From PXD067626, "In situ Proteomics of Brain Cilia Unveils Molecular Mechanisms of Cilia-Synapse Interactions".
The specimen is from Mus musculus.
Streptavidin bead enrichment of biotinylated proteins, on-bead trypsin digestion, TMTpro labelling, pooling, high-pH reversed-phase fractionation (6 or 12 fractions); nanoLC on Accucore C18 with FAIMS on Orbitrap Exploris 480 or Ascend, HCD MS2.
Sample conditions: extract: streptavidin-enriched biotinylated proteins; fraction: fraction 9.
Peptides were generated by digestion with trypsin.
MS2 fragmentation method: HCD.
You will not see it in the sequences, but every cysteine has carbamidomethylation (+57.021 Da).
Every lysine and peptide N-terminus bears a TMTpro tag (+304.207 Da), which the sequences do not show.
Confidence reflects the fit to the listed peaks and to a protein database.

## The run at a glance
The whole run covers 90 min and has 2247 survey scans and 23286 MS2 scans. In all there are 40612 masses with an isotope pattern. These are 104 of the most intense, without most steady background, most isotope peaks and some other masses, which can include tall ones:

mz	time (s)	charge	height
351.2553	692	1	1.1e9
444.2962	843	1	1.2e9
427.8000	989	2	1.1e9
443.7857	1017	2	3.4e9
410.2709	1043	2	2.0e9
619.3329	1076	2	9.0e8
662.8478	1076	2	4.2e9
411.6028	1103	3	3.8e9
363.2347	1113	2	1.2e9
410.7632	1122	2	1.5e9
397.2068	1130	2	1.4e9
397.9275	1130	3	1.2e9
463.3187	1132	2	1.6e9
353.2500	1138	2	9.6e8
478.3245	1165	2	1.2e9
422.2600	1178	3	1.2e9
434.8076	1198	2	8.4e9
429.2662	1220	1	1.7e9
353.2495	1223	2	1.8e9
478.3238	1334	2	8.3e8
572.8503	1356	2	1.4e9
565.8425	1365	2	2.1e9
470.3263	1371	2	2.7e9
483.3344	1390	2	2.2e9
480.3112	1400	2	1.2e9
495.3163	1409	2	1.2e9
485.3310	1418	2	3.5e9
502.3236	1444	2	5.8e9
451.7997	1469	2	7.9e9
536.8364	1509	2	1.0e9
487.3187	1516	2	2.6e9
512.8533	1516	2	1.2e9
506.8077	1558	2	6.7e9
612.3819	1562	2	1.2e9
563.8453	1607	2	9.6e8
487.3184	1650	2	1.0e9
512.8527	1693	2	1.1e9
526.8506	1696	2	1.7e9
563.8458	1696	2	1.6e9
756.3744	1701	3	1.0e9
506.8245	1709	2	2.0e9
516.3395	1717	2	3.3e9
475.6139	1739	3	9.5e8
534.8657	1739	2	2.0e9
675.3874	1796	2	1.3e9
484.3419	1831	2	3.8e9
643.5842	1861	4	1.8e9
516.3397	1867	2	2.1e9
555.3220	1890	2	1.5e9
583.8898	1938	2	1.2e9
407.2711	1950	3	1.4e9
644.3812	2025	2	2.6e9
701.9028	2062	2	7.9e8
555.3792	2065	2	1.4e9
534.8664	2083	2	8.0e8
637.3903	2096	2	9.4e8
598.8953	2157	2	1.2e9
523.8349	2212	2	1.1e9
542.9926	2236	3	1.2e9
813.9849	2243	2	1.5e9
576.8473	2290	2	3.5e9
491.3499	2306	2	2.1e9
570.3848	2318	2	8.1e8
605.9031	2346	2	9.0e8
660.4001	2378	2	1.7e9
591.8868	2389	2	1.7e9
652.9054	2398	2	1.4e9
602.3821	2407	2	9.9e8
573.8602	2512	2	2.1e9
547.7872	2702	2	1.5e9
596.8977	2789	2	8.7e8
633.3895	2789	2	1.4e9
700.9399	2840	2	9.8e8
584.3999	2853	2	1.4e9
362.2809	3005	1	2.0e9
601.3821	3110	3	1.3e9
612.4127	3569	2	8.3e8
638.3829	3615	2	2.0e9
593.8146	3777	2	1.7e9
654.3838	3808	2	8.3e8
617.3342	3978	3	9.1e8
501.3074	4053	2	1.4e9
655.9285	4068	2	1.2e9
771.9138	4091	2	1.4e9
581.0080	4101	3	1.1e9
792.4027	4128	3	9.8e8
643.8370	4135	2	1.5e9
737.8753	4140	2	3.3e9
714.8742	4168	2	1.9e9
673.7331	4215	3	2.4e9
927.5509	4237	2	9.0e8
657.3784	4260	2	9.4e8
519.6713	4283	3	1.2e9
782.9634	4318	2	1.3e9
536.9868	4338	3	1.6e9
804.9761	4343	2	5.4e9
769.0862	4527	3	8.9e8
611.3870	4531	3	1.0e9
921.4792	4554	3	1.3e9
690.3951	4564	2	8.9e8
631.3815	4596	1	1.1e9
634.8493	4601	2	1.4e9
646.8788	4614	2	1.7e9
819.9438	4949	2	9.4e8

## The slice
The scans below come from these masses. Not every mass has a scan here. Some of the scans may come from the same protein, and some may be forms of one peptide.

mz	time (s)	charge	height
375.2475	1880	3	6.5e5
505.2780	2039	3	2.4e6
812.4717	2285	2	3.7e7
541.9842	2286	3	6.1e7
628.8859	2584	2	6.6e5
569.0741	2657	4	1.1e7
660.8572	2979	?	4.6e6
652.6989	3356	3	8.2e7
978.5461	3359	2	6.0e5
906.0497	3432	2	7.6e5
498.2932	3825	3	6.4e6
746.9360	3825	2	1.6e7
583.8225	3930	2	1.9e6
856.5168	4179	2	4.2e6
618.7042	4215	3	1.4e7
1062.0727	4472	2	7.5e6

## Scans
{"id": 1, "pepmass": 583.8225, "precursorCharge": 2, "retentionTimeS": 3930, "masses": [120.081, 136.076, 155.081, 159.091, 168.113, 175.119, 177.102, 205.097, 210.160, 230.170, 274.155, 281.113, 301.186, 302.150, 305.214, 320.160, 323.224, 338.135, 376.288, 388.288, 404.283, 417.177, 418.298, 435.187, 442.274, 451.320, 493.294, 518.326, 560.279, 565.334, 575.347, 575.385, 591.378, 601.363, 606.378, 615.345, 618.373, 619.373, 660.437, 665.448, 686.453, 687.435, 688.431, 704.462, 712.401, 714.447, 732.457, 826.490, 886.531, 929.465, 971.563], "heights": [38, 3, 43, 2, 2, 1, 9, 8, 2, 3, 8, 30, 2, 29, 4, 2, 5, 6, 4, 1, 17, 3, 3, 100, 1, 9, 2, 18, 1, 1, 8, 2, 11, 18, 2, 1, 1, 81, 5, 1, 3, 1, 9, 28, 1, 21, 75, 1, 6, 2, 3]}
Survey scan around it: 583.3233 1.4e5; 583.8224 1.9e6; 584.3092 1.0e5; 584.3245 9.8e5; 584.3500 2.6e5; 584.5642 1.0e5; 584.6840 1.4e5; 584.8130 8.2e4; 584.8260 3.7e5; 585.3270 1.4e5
Proposed peptide: VNTIPGFD
Confidence in the match: very high, 99%
Also possible: none close
Marked peaks:
435.19	y4
619.37	b3
732.46	b4
155.08	internal PG
120.08	Imm-F
281.11	y2
302.15	internal PGF
704.46	a4
714.45	b4-H2O
601.36	b3-H2O
518.33	b2
404.28	b1
591.38	a3
177.10	internal GF-CO
205.10	internal GF
886.53	b6
338.14	y3
376.29	a1
305.21	intact tag
417.18	y4-H2O

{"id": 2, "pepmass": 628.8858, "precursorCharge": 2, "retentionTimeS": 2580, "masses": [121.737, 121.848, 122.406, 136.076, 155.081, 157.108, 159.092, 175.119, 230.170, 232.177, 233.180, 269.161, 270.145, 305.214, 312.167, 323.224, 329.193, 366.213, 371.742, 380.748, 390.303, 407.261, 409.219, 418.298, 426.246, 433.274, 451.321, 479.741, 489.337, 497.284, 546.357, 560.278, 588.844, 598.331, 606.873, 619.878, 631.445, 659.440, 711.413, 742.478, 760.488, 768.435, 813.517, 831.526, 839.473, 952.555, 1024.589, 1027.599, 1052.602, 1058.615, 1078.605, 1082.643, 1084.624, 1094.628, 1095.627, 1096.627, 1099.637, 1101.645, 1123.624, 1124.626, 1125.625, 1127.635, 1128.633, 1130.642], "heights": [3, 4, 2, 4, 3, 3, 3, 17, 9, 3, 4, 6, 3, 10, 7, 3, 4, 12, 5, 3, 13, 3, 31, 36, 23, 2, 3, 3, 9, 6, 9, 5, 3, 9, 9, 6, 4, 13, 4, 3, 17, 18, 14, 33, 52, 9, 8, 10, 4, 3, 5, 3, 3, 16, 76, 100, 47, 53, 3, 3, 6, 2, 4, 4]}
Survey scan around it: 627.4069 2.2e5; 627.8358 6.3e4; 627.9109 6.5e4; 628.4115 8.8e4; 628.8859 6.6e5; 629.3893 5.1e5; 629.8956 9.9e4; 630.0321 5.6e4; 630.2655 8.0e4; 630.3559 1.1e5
Proposed peptide: IAGITAPPGR
Confidence in the match: very high, 99%
Also possible: none close
Marked peaks:
839.47	y9
418.30	b1
831.53	b6
409.22	y4-NH3
426.25	y4
768.44	y8
175.12	y1
760.49	b5
813.52	b6-H2O
390.30	a1
659.44	b4
305.21	intact tag
546.36	b3
489.34	b2
598.33	y6
312.17	y3-NH3
497.28	y5
619.88	precursor-H2O++
711.41	y7
329.19	y3
631.45	a4
270.15	internal TAP
742.48	b5-H2O
155.08	internal PG
1082.64	b9
157.11	y1-H2O

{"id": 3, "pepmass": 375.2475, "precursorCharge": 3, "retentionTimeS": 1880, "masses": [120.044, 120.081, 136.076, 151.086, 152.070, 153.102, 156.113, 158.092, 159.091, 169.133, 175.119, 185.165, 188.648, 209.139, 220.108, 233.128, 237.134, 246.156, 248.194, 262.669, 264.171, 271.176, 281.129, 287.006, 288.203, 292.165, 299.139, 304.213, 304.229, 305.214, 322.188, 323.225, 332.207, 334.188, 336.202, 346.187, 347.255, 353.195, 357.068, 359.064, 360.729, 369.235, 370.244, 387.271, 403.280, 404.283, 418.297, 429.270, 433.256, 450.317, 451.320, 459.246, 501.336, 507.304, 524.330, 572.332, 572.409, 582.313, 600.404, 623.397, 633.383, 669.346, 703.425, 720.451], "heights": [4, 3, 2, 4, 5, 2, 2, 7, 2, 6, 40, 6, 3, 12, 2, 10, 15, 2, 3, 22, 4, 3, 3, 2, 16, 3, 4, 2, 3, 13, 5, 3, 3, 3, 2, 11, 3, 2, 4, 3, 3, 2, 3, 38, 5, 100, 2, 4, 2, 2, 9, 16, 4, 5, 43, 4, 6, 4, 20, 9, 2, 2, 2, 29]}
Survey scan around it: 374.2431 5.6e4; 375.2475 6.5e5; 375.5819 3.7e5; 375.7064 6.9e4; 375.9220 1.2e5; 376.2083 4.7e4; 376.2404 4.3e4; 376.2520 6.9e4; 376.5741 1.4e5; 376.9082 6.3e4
Proposed peptide: VPVHVIR
Confidence in the match: very high, 99%
Also possible: none close
Marked peaks:
404.28	b1
524.33	y4
175.12	y1
387.27	y3
720.45	y6
262.67	y4++
600.40	b3
288.20	y2
237.13	internal VH
305.21	intact tag
209.14	internal VH-CO
623.40	y5
158.09	y1-NH3
572.41	a3
507.30	y4-NH3
501.34	b2
360.73	y6++
370.24	y3-NH3
271.18	y2-NH3
334.19	internal PVH
433.26	internal PVHV
336.20	internal VHV
369.24	b4++
703.43	y6-NH3

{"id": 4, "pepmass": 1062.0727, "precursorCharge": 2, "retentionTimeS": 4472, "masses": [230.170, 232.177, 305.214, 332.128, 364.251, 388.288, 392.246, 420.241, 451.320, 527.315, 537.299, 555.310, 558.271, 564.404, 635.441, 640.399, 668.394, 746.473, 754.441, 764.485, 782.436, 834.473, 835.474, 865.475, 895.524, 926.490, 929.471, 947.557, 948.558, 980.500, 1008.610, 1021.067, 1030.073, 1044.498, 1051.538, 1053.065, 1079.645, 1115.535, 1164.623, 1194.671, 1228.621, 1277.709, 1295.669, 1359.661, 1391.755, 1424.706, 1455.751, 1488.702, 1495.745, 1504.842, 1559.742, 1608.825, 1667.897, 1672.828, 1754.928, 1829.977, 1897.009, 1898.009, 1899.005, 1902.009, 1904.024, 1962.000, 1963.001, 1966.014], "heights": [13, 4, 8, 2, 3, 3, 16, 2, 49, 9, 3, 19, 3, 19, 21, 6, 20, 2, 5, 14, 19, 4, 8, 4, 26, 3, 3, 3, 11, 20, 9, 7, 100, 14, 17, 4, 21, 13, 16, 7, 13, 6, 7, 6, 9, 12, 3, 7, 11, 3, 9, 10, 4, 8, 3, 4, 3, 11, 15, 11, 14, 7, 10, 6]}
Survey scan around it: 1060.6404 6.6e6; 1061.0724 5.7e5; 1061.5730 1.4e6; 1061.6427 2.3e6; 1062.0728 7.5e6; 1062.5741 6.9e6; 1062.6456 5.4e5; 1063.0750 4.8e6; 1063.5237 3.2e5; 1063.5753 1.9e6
Proposed peptide: SYLNM[Oxidation]DAIMEAIK
Confidence in the match: very high, 99%
Also possible: none close
Marked peaks:
1030.07	precursor-CH4SO++
451.32	y1
895.52	y5
1079.65	y7
635.44	y3
668.39	b3
980.50	b6-CH4SO
564.40	y2
782.44	b4
555.31	b2
1051.54	b7-CH4SO
392.25	b1
1164.62	b8-CH4SO
764.49	y4
1044.50	b6
1228.62	b8
1115.54	b7
1424.71	b10-CH4SO
1495.75	b11-CH4SO
1608.83	b12-CH4SO
527.32	a2
1391.76	y10-CH4SO
1559.74	b11
1008.61	y6
305.21	intact tag
1672.83	b12
1194.67	y8
1295.67	b9-CH4SO
1488.70	b10
1359.66	b9
1277.71	y9-CH4SO
640.40	a3
754.44	a4
865.48	b5-CH4SO
1053.07	precursor-H2O++
1667.90	y12-CH4SO
1455.75	y10
929.47	b5
1504.84	y11-CH4SO
364.25	a1
537.30	b2-H2O
746.47	y4-H2O
332.13	internal MEA

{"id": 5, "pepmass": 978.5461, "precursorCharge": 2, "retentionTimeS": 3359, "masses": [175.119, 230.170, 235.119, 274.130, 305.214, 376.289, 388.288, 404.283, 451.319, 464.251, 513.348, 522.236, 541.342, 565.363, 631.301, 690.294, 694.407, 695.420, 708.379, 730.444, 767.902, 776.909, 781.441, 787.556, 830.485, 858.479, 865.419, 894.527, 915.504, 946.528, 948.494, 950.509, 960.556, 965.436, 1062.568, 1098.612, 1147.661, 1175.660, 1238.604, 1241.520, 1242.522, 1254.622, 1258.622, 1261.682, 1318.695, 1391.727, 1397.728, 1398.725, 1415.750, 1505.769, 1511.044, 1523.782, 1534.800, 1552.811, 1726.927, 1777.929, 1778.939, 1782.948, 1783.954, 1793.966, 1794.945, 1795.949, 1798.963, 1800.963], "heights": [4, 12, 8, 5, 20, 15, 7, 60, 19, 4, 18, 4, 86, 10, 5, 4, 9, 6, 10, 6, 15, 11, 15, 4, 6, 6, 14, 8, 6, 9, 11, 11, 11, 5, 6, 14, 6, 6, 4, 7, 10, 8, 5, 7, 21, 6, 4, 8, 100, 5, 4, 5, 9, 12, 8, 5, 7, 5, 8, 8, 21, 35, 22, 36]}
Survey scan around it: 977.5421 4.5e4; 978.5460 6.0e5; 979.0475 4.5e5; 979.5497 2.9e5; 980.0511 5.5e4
Proposed peptide: VHPGYGFLSENK
Confidence in the match: very high, 99%
Also possible: none close
Marked peaks:
1415.75	y10
541.34	b2
404.28	b1
1318.70	y9
305.21	intact tag
451.32	y1
513.35	a2
781.44	y4
767.90	y11-H2O++
376.29	a1
1098.61	y7
1552.81	y11
776.91	y11++
565.36	y2
708.38	y10++
694.41	y3
1534.80	y11-H2O
1398.73	y10-NH3
235.12	internal HP
894.53	y5
1261.68	y8
830.49	a5
1062.57	b7
1391.73	b10
1147.66	a8
858.48	b5
915.50	b6
695.42	b4
1175.66	b8
1505.77	b11
1397.73	y10-H2O
522.24	internal PGYGF

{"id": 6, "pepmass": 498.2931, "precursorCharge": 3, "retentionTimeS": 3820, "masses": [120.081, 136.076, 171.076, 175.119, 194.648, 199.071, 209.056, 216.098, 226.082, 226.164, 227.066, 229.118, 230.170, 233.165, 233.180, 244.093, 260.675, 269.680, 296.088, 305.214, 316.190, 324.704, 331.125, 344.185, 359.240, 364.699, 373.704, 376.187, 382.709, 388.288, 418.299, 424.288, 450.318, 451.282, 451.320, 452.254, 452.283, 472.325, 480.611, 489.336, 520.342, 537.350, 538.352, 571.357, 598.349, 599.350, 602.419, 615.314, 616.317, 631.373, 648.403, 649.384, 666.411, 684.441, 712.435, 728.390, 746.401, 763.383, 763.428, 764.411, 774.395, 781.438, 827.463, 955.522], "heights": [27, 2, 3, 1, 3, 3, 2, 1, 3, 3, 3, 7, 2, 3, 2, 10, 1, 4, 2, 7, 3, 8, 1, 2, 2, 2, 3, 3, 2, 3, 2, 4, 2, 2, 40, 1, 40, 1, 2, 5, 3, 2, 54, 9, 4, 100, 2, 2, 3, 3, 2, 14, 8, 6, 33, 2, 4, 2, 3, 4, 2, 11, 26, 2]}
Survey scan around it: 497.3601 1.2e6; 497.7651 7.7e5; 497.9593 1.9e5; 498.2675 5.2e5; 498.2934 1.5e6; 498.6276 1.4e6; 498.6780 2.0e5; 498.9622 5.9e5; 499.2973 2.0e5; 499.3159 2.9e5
Proposed peptide: FFIDQSK
Confidence in the match: very high, 99%
Also possible: none close
Marked peaks:
599.35	b2
538.35	y2
451.32	y1
452.28	b1
712.44	b3
120.08	Imm-F
827.46	b4
649.38	y3-NH3
781.44	y4
244.09	internal DQ
571.36	a2
666.41	y3
324.70	y3-H2O++
229.12	internal ID
305.21	intact tag
684.44	a3
269.68	y2++
424.29	a1
764.41	y4-NH3
520.34	y2-H2O
763.43	y4-H2O
376.19	internal FID
226.16	y1++
648.40	y3-H2O
382.71	y4-NH3++
955.52	b5
216.10	internal QS
260.68	y2-H2O++
331.13	internal DQS

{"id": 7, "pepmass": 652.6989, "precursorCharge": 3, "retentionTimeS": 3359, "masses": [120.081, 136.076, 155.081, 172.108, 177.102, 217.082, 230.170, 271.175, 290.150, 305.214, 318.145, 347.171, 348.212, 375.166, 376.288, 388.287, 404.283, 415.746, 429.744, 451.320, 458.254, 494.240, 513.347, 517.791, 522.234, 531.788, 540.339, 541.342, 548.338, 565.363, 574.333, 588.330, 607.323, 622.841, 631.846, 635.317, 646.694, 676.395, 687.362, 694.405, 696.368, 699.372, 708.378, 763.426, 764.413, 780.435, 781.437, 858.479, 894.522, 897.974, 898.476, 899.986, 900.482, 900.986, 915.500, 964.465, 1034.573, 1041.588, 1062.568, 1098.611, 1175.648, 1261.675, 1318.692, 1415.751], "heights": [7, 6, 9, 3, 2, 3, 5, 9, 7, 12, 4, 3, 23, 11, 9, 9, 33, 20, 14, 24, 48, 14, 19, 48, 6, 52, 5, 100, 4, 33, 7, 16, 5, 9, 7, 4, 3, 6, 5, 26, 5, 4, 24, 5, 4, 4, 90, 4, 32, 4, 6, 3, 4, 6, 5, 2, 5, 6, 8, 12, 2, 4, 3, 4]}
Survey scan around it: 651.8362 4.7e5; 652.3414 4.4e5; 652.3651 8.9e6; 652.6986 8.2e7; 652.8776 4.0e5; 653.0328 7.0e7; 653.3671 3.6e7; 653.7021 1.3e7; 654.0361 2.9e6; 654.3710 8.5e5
The same neutral mass as scan 5, in a different charge state and at about the same time. Shared peaks include that scan's y3, y4, y5, y7, y8, y9, y10 and y10++.
Proposed peptide: VHPGYGFLSENK
Confidence in the match: very high, 99%
Also possible: none close
Marked peaks:
541.34	b2
781.44	y4
531.79	b7++
458.25	b6++
565.36	y2
404.28	b1
894.52	y5
694.41	y3
451.32	y1
708.38	y10++
348.21	b4++
513.35	a2
588.33	b8++
429.74	b5++
305.21	intact tag
1098.61	y7
375.17	internal PGYG
376.29	a1
622.84	b9-H2O++
155.08	internal PG
271.18	b2++
1062.57	b7
120.08	Imm-F
631.85	b9++
676.40	y3-H2O
522.23	internal PGYGF
136.08	Imm-Y
1041.59	y6
763.43	y4-H2O
915.50	b6
1034.57	a7
696.37	b10++
687.36	b10-H2O++
635.32	internal PGYGFL
318.15	internal PGY
764.41	y4-NH3
699.37	y10-H2O++
1415.75	y10
1261.68	y8
548.34	y2-NH3
858.48	b5
1318.69	y9
646.69	precursor-H2O+++
217.08	internal SE
1175.65	b8

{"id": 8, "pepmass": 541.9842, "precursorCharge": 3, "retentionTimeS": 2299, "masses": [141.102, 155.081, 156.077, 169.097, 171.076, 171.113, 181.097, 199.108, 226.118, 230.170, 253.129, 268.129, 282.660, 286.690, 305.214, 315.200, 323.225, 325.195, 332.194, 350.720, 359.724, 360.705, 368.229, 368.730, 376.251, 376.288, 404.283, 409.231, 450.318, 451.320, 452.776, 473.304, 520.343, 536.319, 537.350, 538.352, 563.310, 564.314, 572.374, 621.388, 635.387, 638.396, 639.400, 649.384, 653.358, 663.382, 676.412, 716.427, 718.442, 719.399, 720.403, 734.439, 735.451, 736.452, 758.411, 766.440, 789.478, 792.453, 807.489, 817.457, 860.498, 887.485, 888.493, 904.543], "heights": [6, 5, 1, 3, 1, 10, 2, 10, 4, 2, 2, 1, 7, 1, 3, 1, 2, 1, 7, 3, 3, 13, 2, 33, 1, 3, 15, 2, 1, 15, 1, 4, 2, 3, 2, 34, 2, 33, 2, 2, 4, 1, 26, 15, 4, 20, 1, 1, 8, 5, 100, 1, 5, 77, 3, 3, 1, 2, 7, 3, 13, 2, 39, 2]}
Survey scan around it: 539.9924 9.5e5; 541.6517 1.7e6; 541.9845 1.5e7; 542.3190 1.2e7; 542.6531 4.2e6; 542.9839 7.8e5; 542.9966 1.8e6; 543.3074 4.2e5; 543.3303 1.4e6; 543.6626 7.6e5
Proposed peptide: VCVGPAPTSK
Confidence in the match: very high, 99%
Also possible: none close
Marked peaks:
720.40	b4
736.45	y4
888.49	b6
538.35	y2
368.73	y4++
564.31	b2
639.40	y3
663.38	b3
451.32	y1
404.28	b1
860.50	a6
199.11	internal PT
171.11	internal PT-CO
718.44	y4-H2O
807.49	y5
141.10	internal PA-CO
155.08	internal GP
635.39	a3
226.12	internal GPA
359.72	y4-H2O++
376.29	a1
817.46	b5
169.10	internal PA
305.21	intact tag
181.10	internal PT-H2O
621.39	y3-H2O
904.54	y6
520.34	y2-H2O
452.78	y6++
789.48	y5-H2O

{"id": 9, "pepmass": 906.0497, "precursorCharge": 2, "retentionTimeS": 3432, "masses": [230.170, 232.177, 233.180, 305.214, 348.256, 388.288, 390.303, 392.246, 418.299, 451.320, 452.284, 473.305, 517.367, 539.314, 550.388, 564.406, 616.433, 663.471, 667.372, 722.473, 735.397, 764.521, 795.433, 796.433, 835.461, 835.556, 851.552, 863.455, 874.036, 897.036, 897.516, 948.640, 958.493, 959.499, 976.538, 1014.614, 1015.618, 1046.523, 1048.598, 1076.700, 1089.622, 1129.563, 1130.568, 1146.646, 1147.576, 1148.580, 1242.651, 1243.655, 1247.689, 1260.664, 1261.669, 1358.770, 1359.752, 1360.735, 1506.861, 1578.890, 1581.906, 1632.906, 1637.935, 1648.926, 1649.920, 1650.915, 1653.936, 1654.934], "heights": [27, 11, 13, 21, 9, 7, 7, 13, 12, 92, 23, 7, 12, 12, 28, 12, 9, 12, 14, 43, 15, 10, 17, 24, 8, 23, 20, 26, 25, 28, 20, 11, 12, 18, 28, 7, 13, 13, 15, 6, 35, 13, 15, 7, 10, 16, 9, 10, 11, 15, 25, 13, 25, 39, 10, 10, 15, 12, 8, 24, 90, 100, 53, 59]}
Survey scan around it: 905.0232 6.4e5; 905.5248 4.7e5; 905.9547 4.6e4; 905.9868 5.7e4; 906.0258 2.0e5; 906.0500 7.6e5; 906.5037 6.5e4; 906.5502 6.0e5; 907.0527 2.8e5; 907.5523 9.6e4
Proposed peptide: SSQQQLLGTLK
Confidence in the match: very high, 99%
Also possible: none close
Marked peaks:
451.32	y1
722.47	y4
1089.62	b7
976.54	b6
897.04	precursor-H2O++
863.46	b5
835.56	y5
305.21	intact tag
735.40	b4
392.25	b1
564.41	y2
948.64	y6
1247.69	b9
835.46	a5
1146.65	b8
1076.70	y7

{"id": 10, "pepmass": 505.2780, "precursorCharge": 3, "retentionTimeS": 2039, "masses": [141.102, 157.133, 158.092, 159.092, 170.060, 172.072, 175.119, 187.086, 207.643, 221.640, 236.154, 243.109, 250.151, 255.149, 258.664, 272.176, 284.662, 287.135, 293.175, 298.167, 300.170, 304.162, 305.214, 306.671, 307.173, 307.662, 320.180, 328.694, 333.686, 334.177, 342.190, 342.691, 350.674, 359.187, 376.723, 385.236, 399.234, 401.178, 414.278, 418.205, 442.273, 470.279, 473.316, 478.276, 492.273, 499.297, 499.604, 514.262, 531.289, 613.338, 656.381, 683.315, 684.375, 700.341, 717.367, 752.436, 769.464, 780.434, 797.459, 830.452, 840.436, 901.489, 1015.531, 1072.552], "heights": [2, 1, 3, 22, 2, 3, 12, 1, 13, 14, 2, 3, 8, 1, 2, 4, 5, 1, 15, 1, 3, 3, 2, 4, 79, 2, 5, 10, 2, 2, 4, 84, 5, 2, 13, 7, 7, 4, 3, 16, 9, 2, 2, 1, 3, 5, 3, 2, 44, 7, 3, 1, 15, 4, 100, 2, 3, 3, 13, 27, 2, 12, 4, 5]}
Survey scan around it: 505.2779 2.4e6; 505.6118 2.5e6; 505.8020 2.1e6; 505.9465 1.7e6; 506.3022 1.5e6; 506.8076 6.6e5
Proposed peptide: HGNALWLNER
Confidence in the match: very high, 99%
Also possible: none close
Marked peaks:
717.37	y5
342.69	b4++
307.17	b3++
531.29	y4
830.45	y6
159.09	Imm-W
418.21	y3
684.38	b4
221.64	b1++
797.46	b5
175.12	y1
901.49	y7
442.27	b1
250.15	b2++
613.34	b3
399.23	b5++
499.30	b2
350.67	y5-NH3++
1072.55	y9
700.34	y5-NH3
401.18	y3-NH3
272.18	internal LW-CO
1015.53	y8
414.28	a1
492.27	b6++
243.11	internal GNA
656.38	a4
172.07	internal GN
300.17	internal LW
304.16	y2
158.09	y1-NH3
499.60	precursor-NH3+++
780.43	b5-NH3
769.46	a5
333.69	b4-H2O++
514.26	y4-NH3
305.21	intact tag
334.18	b4-NH3++
359.19	y5++
298.17	b3-H2O++
287.14	y2-NH3

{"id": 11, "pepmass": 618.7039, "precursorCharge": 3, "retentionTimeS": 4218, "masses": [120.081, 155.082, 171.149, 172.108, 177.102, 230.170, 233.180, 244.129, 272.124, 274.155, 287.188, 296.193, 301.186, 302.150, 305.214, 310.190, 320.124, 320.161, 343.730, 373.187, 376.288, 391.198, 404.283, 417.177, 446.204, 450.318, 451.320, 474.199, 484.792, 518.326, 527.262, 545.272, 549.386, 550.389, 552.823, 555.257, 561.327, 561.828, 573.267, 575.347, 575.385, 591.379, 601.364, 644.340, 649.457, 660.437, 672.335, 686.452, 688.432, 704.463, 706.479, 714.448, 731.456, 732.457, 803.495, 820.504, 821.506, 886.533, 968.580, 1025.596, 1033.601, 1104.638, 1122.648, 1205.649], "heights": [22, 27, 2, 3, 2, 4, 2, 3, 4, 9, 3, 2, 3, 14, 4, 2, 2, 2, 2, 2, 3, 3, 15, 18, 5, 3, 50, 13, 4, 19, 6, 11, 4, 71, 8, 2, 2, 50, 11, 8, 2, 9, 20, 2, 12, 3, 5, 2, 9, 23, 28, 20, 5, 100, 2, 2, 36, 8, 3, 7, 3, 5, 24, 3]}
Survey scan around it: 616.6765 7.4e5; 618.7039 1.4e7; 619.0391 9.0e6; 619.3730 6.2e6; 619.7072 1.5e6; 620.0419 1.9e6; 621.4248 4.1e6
Relative to scan 1, the neutral mass is about 687.46 Da heavier. The peaks in common include scan 1's b1, b2, b4 and b6. Moved by the same mass: that scan's y2 to 968.58 (y6 here), y3 to 1025.60 (y7 here), y4 to 1122.65 (y8 here).
Proposed peptide: VNTIPGFDGVVK
Confidence in the match: very high, 99%
Also possible: none close
Marked peaks:
732.46	b4
550.39	y2
451.32	y1
561.83	y8++
821.51	y5
706.48	y4
155.08	internal PG
1122.65	y8
704.46	a4
120.08	Imm-F
714.45	b4-H2O
601.36	b3-H2O
518.33	b2
417.18	internal PGFD
404.28	b1
302.15	internal PGF
474.20	internal PGFDG
649.46	y3
573.27	internal PGFDGV
591.38	a3
552.82	y8-H2O++
886.53	b6
1025.60	y7
1104.64	y8-H2O
272.12	internal DGV
484.79	y6++
305.21	intact tag
1033.60	b7
968.58	y6
376.29	a1
1205.65	b9
803.50	y5-H2O
320.12	internal GFD

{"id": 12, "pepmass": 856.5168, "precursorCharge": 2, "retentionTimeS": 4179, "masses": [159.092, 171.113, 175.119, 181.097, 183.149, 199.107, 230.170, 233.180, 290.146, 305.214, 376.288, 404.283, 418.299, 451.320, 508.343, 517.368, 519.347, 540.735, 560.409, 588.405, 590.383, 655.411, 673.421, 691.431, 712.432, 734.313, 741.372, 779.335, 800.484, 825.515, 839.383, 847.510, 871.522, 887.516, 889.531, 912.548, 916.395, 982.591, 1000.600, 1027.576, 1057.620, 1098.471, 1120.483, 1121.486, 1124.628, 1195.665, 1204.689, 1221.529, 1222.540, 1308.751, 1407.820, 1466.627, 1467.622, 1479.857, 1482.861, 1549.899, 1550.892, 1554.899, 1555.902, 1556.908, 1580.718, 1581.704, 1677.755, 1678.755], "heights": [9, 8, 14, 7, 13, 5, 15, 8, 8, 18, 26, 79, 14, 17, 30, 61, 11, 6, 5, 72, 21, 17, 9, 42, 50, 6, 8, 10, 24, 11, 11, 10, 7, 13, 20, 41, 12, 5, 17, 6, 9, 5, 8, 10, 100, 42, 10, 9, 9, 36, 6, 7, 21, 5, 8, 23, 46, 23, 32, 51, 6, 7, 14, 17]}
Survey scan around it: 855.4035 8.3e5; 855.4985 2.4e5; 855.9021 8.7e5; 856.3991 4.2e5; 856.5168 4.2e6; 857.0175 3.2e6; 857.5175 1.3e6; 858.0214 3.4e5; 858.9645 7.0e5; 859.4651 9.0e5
Proposed peptide: VIAPDSIGFGK
Confidence in the match: very high, 99%
Also possible: none close
Marked peaks:
1124.63	y8
404.28	b1
588.41	b3
517.37	b2
712.43	y4
1195.67	y9
912.55	y6
1308.75	y10
508.34	y2
376.29	a1
800.48	b5
305.21	intact tag
451.32	y1
655.41	y3
1000.60	b7
887.52	b6
825.52	y5
1204.69	b9
847.51	precursor-H2O++
1057.62	b8
171.11	internal IG
1027.58	y7
560.41	a3
982.59	b7-H2O

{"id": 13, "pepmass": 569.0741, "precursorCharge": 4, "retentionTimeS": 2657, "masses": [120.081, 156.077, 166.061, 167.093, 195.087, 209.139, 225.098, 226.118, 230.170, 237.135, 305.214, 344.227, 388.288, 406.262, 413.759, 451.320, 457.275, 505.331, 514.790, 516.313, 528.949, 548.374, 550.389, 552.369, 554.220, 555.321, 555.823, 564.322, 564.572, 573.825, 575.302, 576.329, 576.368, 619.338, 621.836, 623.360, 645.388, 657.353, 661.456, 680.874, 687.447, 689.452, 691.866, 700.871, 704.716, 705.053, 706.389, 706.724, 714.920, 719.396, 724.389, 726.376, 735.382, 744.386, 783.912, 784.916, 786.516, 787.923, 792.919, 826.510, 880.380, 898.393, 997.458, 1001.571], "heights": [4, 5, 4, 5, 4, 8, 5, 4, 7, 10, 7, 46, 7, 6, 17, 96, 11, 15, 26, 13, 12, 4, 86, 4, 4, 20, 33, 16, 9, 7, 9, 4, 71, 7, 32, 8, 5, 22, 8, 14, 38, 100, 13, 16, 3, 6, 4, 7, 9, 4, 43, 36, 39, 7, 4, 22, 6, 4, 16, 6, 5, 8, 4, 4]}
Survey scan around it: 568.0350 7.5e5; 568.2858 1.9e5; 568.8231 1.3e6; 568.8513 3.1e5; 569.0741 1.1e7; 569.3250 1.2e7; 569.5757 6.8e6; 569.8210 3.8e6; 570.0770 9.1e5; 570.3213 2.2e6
Proposed peptide: TVAIHSDVDASSVHVK
Confidence in the match: very high, 99%
Also possible: none close
Marked peaks:
689.45	b4
451.32	y1
550.39	y2
576.37	b3
344.23	y3++
724.39	y11++
735.38	b12-H2O++
687.45	y3
621.84	b9++
514.79	b7++
784.92	b13-H2O++
657.35	b10++
555.32	b8-H2O++
413.76	b5++
792.92	y12++
564.32	b8++
700.87	b11++
505.33	b2
680.87	y10++
691.87	b11-H2O++
516.31	y7++
528.95	y12+++
457.28	b6++
237.14	internal VH
564.57	precursor-H2O++++
575.30	b14+++
623.36	y9++
209.14	internal VH-CO
661.46	a4
744.39	b12++
573.83	y8++
305.21	intact tag
786.52	y4
406.26	b1
826.51	b5
225.10	internal HS
783.91	y12-H2O++
548.37	a3

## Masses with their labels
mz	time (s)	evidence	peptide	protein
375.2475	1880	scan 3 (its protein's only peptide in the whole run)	VPVHVIR	Galnt1 (rests on one peptide)
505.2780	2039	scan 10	HGNALWLNER	Pcca
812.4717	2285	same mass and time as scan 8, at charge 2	VCVGPAPTSK	Pcca
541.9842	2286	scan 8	VCVGPAPTSK	Pcca
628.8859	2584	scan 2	IAGITAPPGR	Suclg1
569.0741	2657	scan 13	TVAIHSDVDASSVHVK	Pcca
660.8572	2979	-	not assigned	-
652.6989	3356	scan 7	VHPGYGFLSENK	Pcca
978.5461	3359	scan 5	VHPGYGFLSENK	Pcca
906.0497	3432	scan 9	SSQQQLLGTLK	Pcca
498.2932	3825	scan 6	FFIDQSK	Trap1
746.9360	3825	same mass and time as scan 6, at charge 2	FFIDQSK	Trap1
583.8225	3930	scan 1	VNTIPGFD	Pcca
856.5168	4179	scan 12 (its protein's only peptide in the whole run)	VIAPDSIGFGK	Tgfbr3 (rests on one peptide)
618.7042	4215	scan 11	VNTIPGFDGVVK	Pcca
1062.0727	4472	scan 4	SYLNM[Oxidation]DAIMEAIK	Pcca

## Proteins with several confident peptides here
- Scans 1, 4, 5, 7, 8, 9, 10, 11 and 13: 8 peptides of Propionyl-CoA carboxylase alpha chain, mitochondrial (Pcca, Q91ZA3). These scans cover residues 21-31, 85-100, 106-128, 135-146, 185-196 and 275-284 of its 724 residues.